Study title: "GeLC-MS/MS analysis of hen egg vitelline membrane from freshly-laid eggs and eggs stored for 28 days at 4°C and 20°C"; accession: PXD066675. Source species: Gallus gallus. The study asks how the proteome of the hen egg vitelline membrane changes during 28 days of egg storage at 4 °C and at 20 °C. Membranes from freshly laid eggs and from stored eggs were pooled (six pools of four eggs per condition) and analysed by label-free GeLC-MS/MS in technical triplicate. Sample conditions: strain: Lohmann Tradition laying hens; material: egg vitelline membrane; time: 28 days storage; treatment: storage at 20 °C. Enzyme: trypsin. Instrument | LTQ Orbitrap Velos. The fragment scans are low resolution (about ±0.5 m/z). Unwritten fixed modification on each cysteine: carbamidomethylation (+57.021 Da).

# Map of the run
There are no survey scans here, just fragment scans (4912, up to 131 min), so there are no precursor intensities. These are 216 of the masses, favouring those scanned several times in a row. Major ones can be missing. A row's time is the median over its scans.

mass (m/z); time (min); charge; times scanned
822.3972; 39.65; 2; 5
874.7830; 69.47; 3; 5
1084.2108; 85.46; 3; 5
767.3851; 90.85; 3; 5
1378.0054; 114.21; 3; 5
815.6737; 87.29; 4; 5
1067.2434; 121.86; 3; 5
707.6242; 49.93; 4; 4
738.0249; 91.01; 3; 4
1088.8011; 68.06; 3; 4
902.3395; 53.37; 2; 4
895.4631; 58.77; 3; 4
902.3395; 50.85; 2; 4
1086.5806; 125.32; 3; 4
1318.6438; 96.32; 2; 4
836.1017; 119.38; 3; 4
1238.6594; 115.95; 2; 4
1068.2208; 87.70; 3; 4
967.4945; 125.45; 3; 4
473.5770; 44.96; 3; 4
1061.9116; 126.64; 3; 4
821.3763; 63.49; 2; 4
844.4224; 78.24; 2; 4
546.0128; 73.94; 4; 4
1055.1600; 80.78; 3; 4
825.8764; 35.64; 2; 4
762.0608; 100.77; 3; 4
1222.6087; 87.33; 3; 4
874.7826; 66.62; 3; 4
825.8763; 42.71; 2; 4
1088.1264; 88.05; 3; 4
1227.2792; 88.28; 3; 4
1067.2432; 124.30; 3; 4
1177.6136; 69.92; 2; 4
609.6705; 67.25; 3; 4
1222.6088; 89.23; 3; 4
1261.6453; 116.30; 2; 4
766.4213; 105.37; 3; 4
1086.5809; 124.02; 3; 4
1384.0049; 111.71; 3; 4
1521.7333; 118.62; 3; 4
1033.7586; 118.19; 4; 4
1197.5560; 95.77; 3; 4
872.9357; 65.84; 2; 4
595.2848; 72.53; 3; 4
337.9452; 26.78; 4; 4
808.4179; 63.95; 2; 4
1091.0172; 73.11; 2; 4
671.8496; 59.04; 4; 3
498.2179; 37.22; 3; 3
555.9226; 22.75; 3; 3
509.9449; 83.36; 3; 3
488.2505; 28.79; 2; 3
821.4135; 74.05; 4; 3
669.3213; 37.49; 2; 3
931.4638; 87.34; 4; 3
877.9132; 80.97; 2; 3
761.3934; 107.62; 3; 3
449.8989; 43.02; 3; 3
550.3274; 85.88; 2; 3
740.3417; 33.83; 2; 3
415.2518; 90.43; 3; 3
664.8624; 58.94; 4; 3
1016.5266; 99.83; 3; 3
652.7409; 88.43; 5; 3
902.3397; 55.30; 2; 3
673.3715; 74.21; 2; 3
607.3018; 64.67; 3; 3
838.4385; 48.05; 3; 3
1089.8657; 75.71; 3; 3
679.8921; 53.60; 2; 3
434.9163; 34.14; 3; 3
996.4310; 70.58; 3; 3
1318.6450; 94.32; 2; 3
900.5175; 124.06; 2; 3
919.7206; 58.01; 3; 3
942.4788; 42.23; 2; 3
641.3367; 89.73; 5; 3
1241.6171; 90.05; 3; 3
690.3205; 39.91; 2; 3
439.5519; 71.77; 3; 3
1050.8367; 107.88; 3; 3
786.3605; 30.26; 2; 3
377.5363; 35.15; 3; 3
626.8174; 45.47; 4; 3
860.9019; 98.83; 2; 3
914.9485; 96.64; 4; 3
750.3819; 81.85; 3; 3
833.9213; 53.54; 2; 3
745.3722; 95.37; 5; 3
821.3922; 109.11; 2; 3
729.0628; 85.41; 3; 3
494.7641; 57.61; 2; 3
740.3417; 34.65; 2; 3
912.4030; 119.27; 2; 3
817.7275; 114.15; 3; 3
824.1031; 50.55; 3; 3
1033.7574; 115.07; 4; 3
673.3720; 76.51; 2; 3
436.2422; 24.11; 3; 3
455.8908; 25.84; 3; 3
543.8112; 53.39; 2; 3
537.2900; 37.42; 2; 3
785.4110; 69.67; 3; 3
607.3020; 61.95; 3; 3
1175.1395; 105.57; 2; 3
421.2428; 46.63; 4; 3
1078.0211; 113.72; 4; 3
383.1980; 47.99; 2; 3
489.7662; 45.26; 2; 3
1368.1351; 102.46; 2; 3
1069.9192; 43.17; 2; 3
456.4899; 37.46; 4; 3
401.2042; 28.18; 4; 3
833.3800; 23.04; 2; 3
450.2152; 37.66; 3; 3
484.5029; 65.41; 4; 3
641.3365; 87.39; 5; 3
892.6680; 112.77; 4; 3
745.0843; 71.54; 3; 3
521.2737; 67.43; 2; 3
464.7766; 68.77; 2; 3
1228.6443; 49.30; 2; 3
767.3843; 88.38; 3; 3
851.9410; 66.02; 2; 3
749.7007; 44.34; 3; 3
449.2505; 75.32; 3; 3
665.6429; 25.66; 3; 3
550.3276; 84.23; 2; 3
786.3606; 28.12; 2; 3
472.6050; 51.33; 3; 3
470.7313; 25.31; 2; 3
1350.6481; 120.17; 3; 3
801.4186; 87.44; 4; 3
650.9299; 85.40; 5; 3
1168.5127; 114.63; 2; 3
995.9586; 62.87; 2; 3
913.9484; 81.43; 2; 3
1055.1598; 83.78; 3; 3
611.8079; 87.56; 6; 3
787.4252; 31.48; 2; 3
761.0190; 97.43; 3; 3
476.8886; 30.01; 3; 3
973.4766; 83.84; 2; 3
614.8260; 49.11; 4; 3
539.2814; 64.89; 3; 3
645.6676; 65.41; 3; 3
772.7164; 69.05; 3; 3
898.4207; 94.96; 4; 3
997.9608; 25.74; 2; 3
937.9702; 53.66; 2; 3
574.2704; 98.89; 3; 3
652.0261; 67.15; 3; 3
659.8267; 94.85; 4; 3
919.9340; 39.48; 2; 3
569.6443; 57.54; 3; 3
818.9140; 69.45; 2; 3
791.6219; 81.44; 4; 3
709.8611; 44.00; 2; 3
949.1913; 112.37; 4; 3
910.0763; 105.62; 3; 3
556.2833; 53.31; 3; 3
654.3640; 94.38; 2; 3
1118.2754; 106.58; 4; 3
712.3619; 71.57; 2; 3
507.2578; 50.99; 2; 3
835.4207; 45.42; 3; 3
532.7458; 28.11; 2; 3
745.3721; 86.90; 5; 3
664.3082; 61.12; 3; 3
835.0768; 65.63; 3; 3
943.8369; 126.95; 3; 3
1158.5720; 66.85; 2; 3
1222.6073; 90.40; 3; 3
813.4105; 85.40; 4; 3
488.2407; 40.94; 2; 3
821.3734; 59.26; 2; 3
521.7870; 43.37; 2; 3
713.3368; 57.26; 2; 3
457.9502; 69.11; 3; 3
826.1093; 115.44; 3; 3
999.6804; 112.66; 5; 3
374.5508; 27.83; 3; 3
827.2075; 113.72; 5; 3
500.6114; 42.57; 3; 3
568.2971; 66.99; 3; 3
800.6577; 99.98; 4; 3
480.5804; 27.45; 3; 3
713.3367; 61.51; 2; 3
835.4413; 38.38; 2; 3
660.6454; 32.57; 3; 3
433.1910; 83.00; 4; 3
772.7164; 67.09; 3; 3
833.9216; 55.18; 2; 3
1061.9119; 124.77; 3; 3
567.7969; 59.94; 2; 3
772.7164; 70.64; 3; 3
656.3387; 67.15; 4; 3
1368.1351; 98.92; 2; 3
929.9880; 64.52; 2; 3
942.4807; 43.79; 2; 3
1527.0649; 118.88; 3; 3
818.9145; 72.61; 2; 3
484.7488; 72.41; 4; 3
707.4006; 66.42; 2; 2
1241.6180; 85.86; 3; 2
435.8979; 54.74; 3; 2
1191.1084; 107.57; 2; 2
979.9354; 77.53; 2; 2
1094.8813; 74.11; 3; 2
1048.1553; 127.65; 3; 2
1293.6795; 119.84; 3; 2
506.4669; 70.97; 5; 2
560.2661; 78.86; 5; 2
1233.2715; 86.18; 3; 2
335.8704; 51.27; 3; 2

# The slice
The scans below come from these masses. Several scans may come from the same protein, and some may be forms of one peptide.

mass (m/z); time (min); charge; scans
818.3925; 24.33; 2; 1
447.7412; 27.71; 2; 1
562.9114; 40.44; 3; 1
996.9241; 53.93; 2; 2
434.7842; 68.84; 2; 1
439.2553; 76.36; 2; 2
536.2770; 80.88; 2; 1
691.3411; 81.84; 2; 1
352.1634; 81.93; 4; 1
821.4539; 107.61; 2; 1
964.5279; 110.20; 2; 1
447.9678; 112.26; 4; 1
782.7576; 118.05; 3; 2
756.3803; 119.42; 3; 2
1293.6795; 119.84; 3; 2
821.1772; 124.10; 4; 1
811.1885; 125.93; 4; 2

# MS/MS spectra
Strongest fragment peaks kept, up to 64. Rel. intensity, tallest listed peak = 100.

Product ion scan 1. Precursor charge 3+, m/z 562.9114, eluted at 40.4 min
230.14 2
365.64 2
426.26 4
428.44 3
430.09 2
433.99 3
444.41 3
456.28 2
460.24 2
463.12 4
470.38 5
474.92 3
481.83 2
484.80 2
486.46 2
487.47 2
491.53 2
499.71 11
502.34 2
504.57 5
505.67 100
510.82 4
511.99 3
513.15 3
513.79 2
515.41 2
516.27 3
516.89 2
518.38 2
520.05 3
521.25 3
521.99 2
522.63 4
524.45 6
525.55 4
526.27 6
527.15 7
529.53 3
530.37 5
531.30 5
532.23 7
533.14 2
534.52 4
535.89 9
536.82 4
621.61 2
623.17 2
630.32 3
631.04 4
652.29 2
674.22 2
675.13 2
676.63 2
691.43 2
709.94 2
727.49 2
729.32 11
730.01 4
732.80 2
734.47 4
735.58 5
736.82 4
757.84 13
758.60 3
Fragment ions: no ion series assigned
Best candidate: no confident match

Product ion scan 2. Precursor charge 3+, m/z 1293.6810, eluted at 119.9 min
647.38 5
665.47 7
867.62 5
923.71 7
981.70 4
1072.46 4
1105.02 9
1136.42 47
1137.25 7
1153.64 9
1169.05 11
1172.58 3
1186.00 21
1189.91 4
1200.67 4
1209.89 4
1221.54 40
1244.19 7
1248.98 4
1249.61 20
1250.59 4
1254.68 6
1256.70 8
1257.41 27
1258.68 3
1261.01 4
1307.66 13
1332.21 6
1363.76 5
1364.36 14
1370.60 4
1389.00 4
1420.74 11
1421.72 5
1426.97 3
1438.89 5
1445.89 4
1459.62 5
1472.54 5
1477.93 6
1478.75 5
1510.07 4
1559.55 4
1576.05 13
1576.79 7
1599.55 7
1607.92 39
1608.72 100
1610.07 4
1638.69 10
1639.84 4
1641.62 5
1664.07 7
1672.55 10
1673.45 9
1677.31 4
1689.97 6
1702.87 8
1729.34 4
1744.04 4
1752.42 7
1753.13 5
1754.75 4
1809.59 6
Fragment ions: 1221.54: y10, 1744.04: y14, 1136.42: y19^2, 1186.00: y20^2, 1256.70: y22^2, 1307.66: y23^2, 1363.76: y24^2, 1477.93: y26^2, 1559.55: y27^2, 1607.92: y28^2, 1672.55: y29^2, 1153.64: b10, 1608.72: b15, 1420.74: y25^2 or b13-18
Best candidate: TASYLEPYDLLTAAVPITDTLYVM(ox)LKIEGQHQLR (0.98)

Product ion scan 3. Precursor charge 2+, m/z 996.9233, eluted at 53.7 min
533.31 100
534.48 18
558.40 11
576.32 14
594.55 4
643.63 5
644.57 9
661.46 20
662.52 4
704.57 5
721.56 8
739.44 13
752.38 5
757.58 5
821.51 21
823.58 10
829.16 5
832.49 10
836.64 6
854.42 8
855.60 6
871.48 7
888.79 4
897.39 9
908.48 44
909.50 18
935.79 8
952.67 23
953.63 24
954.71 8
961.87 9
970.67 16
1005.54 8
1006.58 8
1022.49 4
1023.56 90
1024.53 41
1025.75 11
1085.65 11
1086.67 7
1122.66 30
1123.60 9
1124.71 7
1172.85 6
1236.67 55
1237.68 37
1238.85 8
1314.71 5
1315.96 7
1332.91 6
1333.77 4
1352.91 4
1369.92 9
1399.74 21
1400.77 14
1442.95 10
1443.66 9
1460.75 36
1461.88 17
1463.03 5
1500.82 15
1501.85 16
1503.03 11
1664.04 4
Fragment ions: 533.31: y4, 661.46: y5, 821.51: y6, 908.48: y7, 1023.56: y8, 1122.66: y9, 1236.67: y10, 1399.74: y11, 1500.82: y12, 832.49: y13^2, 594.55: b5, 757.58: b6, 871.48: b7, 970.67: b8, 1085.65: b9, 1172.85: b10, 1460.75: b12, 1005.54: y8-18, 1006.58: y8-17, 823.58: y13-18^2, 576.32: b5-18, 739.44: b6-18, 854.42: b7-17, 952.67: b8-18, 1314.71: b11-18, 1443.66: b12-17, 953.63: y15^2 or b8-17, 534.48: y4+i, 662.52: y5+i, 909.50: y7+i, 1024.53: y8+i, 1086.67: b9+i, 1123.60: y9+i, 1237.68: y10+i, 1400.77: y11+i, 1461.88: b12+i, 1501.85: y12+i
Best candidate: SLEYTYNVDSCQPTCR (0.99)

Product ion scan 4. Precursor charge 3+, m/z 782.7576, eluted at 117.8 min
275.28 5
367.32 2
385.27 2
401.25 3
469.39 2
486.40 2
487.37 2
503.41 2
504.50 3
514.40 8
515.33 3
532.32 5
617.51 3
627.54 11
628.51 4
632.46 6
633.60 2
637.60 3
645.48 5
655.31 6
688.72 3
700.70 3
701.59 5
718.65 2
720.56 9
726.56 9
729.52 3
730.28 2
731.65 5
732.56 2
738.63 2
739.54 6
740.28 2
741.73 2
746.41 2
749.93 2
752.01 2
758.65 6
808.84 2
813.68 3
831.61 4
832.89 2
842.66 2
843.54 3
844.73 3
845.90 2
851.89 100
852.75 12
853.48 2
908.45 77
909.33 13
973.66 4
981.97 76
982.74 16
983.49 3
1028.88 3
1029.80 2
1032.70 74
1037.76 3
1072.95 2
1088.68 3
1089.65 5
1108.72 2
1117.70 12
Fragment ions: 275.28: y2, 503.41: y4, 632.46: y5, 731.65: y6, 701.59: y12^2, 758.65: y13^2, 851.89: y14^2, 908.45: y15^2, 981.97: y16^2, 1088.68: y18^2, 726.56: y18^3, 385.27: b4, 532.32: b5, 645.48: b6, 831.61: b7, 486.40: y4-17, 367.32: b4-18, 514.40: b5-18, 627.54: b6-18, 617.51: a6, 515.33: b5-18+i, 628.51: b6-18+i, 633.60: y5+i, 732.56: y6+i
Best candidate: LGLTFLWNEEDALLVELDKK (0.99)

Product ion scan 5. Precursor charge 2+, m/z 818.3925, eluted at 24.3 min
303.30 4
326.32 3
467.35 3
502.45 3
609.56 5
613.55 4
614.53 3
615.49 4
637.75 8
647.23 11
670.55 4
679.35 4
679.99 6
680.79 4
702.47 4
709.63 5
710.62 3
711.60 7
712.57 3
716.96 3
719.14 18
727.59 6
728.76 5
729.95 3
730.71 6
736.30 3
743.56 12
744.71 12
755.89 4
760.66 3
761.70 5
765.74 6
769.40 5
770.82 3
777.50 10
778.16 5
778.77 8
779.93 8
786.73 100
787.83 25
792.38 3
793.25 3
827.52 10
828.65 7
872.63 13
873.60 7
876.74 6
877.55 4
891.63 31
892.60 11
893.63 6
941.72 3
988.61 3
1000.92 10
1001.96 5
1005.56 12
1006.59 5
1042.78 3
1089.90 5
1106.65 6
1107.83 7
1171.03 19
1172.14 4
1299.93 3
Fragment ions: 303.30: y2, 891.63: y7, 1005.56: y8, 1106.65: y9, 647.23: y10^2, 711.60: y11^2, 777.50: y6-17, 988.61: y8-17, 326.32: b3-18, 502.45: a4, 892.60: y7+i, 1006.59: y8+i
Best candidate: LTEWTNPNTM(ox)EKR (0.50) or LTEWTNP(ox)NTMEKR (0.20)

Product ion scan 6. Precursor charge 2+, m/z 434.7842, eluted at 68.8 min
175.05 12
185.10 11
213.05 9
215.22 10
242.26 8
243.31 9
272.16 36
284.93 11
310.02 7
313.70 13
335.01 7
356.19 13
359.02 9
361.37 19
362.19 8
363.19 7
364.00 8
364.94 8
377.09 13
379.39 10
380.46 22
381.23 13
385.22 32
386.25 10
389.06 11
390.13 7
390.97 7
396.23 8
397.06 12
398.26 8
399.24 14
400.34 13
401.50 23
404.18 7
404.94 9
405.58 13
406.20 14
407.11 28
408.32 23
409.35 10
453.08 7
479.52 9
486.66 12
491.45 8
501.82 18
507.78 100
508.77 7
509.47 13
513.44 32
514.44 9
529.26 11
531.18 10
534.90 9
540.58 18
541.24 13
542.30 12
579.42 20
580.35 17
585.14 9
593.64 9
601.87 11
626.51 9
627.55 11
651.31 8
Fragment ions: 175.05: y1, 272.16: y2, 385.22: y3, 513.44: y4, 626.51: y5, 356.19: b3, 579.42: b5-18, 215.22: a2, 386.25: y3+i, 514.44: y4+i
Best candidate: ELLKIPR (0.95)

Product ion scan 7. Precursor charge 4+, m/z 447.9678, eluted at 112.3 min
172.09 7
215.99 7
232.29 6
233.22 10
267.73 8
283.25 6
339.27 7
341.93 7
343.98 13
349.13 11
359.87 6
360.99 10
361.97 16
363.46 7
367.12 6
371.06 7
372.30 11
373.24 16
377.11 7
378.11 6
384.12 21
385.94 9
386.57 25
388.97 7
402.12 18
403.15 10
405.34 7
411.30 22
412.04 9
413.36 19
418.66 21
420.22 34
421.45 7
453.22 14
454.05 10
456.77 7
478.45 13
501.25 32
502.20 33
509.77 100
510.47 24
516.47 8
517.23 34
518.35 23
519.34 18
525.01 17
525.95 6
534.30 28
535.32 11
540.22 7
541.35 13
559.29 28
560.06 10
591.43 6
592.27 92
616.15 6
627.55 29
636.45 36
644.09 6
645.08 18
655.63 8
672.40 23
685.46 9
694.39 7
Fragment ions: 420.22: y3, 534.30: y4, 267.73: y4^2, 453.22: y7^2, 509.77: y8^2, 559.29: y9^2, 645.08: y11^2, 694.39: y12^2, 215.99: b2, 501.25: b5, 672.40: b7, 517.23: y4-17, 540.22: b6-18, 402.12: b4 or y3-18, 685.46: b13^2 or y12-18^2, 535.32: y4+i
Best candidate: SQSVVGNVLEFANSWK with an aluminium ion in place of three protons (+23.958 Da) (unlocalised) (0.90)

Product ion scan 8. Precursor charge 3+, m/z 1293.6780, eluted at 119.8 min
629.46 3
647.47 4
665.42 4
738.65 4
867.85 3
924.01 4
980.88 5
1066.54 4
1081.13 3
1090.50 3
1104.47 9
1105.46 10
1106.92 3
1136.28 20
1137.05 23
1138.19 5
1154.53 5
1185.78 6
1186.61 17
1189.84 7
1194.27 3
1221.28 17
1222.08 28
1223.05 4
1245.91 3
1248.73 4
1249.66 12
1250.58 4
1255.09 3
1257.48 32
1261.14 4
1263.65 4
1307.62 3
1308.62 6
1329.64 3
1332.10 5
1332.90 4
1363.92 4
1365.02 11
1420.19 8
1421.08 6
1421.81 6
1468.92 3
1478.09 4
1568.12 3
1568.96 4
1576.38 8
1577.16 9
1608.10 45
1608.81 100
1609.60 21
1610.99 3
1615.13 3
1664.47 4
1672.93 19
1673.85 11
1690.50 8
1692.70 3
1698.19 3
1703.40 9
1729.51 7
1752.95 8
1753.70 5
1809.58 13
The same precursor as scan 2 and at about the same time. Shared peaks include scan 2's b15, y19^2, y20^2, y24^2, y26^2 and y28^2.
Fragment ions: 1136.28: y19^2, 1185.78: y20^2, 1221.28: y21^2, 1363.92: y24^2, 1420.19: y25^2, 1478.09: y26^2, 1608.10: y28^2, 665.42: b6, 1608.81: b15, 1329.64: b24^2
Best candidate: TASYLEPYDLLTAAVPITDTLYVM(ox)LKIEGQHQLR (0.90)

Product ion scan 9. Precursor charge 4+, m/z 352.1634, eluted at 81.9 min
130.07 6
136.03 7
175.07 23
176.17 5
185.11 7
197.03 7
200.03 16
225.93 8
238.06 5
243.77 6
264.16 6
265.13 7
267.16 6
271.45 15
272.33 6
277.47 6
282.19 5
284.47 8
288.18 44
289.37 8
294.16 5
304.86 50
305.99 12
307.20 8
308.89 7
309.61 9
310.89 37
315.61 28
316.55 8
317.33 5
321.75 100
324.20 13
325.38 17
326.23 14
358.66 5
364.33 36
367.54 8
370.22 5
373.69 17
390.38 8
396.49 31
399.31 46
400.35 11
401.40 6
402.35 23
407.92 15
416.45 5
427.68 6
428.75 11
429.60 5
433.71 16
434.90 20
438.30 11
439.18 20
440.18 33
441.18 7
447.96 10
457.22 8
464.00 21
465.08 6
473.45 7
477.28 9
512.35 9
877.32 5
Fragment ions: no ion series assigned
Best candidate: no reliable match

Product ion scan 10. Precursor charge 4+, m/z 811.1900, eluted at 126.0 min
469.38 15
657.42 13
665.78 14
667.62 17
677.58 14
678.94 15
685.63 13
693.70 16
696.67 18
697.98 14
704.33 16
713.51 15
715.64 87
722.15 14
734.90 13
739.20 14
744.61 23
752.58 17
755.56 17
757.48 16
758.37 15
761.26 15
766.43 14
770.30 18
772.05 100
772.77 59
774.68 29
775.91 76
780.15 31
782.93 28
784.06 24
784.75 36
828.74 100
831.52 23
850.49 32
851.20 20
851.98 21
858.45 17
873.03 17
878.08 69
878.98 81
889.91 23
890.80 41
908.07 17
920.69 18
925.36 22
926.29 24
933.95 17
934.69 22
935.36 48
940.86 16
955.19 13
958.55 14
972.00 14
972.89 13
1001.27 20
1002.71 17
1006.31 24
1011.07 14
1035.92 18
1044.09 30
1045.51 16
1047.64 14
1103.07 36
Fragment ions: 715.64: y12^2, 828.74: y14^2, 878.08: y15^2, 934.69: y16^2, 469.38: b4, 713.51: b6, 744.61: b14^2, 850.49: b16^2, 772.05: y13^2 or y20^3
Best candidate: ILELPFASGDLSMLVLLPDEVSDLERIEK (0.90)

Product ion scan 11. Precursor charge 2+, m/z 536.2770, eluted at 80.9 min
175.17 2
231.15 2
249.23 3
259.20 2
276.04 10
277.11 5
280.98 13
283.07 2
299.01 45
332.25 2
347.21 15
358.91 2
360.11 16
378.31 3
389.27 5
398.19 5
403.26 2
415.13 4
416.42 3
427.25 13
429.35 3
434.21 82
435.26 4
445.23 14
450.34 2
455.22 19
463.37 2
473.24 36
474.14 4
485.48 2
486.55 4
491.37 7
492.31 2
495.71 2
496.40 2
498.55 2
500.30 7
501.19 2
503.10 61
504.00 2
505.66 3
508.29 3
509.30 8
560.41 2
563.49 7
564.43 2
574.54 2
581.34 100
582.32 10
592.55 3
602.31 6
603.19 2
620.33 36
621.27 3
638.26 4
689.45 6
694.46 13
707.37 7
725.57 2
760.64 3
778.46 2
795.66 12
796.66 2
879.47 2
Fragment ions: 175.17: y1, 276.04: y2, 347.21: y3, 434.21: y4, 581.34: y5, 694.46: y6, 795.66: y7, 378.31: b3, 491.37: b4, 638.26: b5, 360.11: b3-18, 473.24: b4-18, 620.33: b5-18, 707.37: b6-18, 879.47: b8-18, 249.23: a2, 435.26: y4+i, 474.14: b4-18+i, 492.31: b4+i, 582.32: y5+i, 621.27: b5-18+i, 796.66: y7+i
Best candidate: EFTLFSATR (0.99)

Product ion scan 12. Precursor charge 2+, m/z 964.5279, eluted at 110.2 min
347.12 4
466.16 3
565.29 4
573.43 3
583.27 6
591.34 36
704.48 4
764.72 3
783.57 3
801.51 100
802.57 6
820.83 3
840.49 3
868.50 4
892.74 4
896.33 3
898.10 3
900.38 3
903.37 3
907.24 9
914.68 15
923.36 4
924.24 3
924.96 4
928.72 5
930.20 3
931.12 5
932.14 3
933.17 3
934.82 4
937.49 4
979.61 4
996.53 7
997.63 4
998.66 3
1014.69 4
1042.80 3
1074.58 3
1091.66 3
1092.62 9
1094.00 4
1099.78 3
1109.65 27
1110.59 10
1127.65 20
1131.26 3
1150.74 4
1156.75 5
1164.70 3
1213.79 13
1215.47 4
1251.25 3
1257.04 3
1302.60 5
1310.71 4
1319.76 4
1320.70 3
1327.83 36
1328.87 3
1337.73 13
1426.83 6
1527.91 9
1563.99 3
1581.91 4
Fragment ions: 591.34: y5, 704.48: y6, 801.51: y7, 914.68: y8, 1042.80: y9, 1156.75: y10, 1213.79: y11, 1327.83: y12, 1426.83: y13, 1527.91: y14, 1014.69: b10, 1127.65: b11, 1337.73: b13, 1581.91: b15, 783.57: y7-18, 1310.71: y12-17, 868.50: b9-18, 996.53: b10-18, 1109.65: b11-18, 1319.76: b13-18, 1563.99: b15-18, 802.57: y7+i, 1328.87: y12+i
Best candidate: ETGITVNGNQIPLPFSLK (0.99)

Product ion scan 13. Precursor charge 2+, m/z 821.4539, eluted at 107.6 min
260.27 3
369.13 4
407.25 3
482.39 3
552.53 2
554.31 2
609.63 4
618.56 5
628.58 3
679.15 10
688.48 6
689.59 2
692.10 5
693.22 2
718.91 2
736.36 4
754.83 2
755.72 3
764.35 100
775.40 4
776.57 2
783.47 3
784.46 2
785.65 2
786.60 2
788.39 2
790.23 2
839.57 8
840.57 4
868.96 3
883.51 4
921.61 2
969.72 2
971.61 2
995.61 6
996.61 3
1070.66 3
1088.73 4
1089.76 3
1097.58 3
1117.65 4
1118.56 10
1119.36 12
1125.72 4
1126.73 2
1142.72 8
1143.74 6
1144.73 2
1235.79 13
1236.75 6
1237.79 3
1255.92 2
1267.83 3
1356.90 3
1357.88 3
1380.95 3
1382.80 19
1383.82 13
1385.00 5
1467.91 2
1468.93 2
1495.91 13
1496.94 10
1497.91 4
Fragment ions: 260.27: y2, 407.25: y3, 554.31: y4, 839.57: y7, 995.61: y8, 1142.72: y9, 1255.92: y10, 628.58: y10^2, 1356.90: y11, 679.15: y11^2, 764.35: y13^2, 1088.73: b10, 1235.79: b11, 1382.80: b12, 1495.91: b13, 1125.72: y9-17, 482.39: b5-18, 785.65: b7-18, 786.60: b7-17, 883.51: b8-17, 969.72: b9-18, 1070.66: b10-18, 1467.91: a13, 840.57: y7+i, 996.61: y8+i, 1089.76: b10+i, 1126.73: y9-17+i, 1143.74: y9+i, 1236.75: b11+i, 1357.88: y11+i, 1383.82: b12+i, 1496.94: b13+i
Best candidate: DGITIFRPSTFFIK (0.99)

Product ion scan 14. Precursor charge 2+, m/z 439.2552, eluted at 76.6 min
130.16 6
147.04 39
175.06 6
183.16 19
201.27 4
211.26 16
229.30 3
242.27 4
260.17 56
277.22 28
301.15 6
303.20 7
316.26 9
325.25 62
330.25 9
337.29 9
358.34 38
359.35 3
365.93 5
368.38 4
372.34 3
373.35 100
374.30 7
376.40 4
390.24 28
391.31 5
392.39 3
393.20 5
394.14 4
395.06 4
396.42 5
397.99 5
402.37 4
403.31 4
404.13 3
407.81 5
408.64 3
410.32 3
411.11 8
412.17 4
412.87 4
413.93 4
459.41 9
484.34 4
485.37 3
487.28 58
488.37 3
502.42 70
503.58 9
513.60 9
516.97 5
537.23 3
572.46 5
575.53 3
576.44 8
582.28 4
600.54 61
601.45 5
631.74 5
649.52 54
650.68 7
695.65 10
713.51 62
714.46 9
Fragment ions: 147.04: y1, 260.17: y2, 373.35: y3, 502.42: y4, 649.52: y5, 325.25: y5^2, 229.30: b2, 130.16: y1-17, 242.27: y2-18, 484.34: y4-18, 316.26: y5-18^2, 211.26: b2-18, 358.34: b3-18, 487.28: b4-18, 713.51: b6-18, 201.27: a2, 359.35: b3-18+i, 374.30: y3+i, 488.37: b4-18+i, 503.58: y4+i, 650.68: y5+i, 714.46: b6-18+i
Best candidate: EVFELLK (0.99)

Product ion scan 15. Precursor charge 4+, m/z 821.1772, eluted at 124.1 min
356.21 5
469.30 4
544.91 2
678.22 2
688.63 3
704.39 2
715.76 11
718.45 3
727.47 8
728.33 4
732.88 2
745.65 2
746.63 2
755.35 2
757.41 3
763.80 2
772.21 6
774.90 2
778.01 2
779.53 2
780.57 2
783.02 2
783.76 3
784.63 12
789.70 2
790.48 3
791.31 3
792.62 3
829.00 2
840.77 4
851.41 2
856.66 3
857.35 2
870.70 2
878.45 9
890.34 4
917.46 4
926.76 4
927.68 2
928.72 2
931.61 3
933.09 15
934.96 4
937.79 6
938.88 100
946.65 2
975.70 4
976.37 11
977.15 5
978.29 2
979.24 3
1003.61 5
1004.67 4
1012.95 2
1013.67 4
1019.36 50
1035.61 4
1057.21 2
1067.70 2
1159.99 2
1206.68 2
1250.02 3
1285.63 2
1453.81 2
Fragment ions: no ion series assigned
Best candidate: no peptide assigned

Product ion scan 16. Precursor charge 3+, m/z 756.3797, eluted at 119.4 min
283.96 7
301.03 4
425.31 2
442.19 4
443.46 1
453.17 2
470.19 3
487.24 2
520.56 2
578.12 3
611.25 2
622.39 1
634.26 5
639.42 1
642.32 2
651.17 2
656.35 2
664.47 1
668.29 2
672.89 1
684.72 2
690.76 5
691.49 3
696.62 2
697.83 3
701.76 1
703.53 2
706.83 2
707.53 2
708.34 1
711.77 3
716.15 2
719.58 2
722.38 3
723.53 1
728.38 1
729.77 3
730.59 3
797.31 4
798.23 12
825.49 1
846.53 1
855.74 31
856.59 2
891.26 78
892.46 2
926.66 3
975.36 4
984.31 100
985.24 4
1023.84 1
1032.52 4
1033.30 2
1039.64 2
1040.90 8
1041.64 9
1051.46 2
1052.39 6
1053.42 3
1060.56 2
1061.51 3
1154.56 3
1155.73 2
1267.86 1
Fragment ions: 668.29: y5, 797.31: y6, 1154.56: y9, 634.26: y10^2, 690.76: y11^2, 798.23: y13^2, 855.74: y14^2, 891.26: y15^2, 984.31: y16^2, 1040.90: y17^2, 301.03: b2, 487.24: b3, 470.19: b3-17, 1155.73: y9+i
Best candidate: WNWADTLLLDLEETYKEK (0.99)

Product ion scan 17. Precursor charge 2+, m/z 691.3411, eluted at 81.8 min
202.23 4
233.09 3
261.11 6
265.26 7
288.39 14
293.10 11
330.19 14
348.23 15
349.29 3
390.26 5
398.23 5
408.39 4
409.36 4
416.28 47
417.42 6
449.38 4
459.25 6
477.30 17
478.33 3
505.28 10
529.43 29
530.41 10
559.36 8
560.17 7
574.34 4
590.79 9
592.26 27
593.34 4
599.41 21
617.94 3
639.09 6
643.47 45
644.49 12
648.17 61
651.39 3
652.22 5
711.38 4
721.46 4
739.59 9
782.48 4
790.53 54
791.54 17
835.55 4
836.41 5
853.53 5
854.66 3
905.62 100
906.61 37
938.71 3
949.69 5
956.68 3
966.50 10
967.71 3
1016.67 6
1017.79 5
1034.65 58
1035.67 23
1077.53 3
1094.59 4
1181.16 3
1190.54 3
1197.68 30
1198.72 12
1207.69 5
Fragment ions: 288.39: y2, 416.28: y3, 529.43: y4, 643.47: y5, 790.53: y6, 905.62: y7, 1034.65: y8, 1197.68: y9, 599.41: y9^2, 648.17: y10^2, 348.23: b3, 477.30: b4, 592.26: b5, 853.53: b7, 966.50: b8, 1094.59: b9, 1207.69: b10, 398.23: y3-18, 1016.67: y8-18, 330.19: b3-18, 459.25: b4-18, 574.34: b5-18, 721.46: b6-18, 835.55: b7-18, 836.41: b7-17, 1077.53: b9-17, 1190.54: b10-17, 449.38: a4, 711.38: a6, 417.42: y3+i, 478.33: b4+i, 530.41: y4+i, 593.34: b5+i, 644.49: y5+i, 791.54: y6+i, 854.66: b7+i, 906.61: y7+i, 1035.67: y8+i, 1198.72: y9+i
Best candidate: SPYEDFNIQIR (0.99)

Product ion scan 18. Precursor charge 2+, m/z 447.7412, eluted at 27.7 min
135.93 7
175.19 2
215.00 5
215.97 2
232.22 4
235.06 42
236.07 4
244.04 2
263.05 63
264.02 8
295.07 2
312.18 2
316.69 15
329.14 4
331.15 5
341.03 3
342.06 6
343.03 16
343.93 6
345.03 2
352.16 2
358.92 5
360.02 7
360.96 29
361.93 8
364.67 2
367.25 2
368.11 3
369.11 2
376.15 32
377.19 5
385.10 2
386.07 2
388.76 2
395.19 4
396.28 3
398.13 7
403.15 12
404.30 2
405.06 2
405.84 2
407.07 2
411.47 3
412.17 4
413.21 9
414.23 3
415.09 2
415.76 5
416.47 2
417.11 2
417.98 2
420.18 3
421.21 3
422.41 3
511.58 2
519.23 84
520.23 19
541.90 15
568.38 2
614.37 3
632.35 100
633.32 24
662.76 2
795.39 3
Fragment ions: 519.23: y4, 632.35: y5, 316.69: y5^2, 795.39: y6, 263.05: b2, 376.15: b3, 235.06: a2, 135.93: immonium Y, 377.19: b3+i, 520.23: y4+i, 633.32: y5+i
Best candidate: VYLPQM(ox)K (0.90) or VYLP(ox)QMK (0.05)

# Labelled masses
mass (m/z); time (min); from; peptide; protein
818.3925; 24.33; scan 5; LTEWTNPNTM(ox)EKR (uncertain); OVALX, if the peptide is right
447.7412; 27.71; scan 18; VYLPQM(ox)K (site uncertain); OVALX
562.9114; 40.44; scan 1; no label; -
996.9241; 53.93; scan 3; SLEYTYNVDSCQPTCR; MUC5ACL
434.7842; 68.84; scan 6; ELLKIPR; UMOD
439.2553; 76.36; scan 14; EVFELLK; UMOD
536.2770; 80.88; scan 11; EFTLFSATR; OLFML3
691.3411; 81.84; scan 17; SPYEDFNIQIR; MUC5ACL
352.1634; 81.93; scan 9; no label; -
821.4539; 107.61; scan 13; DGITIFRPSTFFIK; MUC5B
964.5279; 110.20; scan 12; ETGITVNGNQIPLPFSLK; MUC5B
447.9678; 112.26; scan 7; SQSVVGNVLEFANSWK with an aluminium ion in place of three protons (+23.958 Da); the site is not settled; MUC5ACL
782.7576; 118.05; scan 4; LGLTFLWNEEDALLVELDKK; MUC5ACL
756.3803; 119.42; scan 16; WNWADTLLLDLEETYKEK; MUC5B
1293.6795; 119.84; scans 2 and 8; TASYLEPYDLLTAAVPITDTLYVM(ox)LKIEGQHQLR; UMOD
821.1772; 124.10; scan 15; no label; -
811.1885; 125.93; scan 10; ILELPFASGDLSMLVLLPDEVSDLERIEK; OVALX

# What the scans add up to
- Scans 2, 6, 8 and 14: 3 peptides of Uromodulin (UMOD, A0A8V0ZX78). These scans cover residues 100-109 and 223-256 of its 419 residues.
- Scans 3, 4, 7 and 17: 4 peptides of VWFD domain-containing protein (MUC5ACL, A0A8V0ZNE4). These scans cover residues 115-125, 185-204, 711-726 and 1054-1069 of its 2139 residues.
- Scans 10 and 18: 2 peptides of Ovalbumin-related protein X (SERPINB14C) (OVALX, A0A8V0YAS0). These scans cover residues 289-317 and 340-346 of its 447 residues. Scan 5 may belong here too.
- Scans 12, 13 and 16: 3 peptides of Mucin-5B (MUC5B, Q98UI9). These scans cover residues 104-121, 144-161 and 486-499 of its 2108 residues.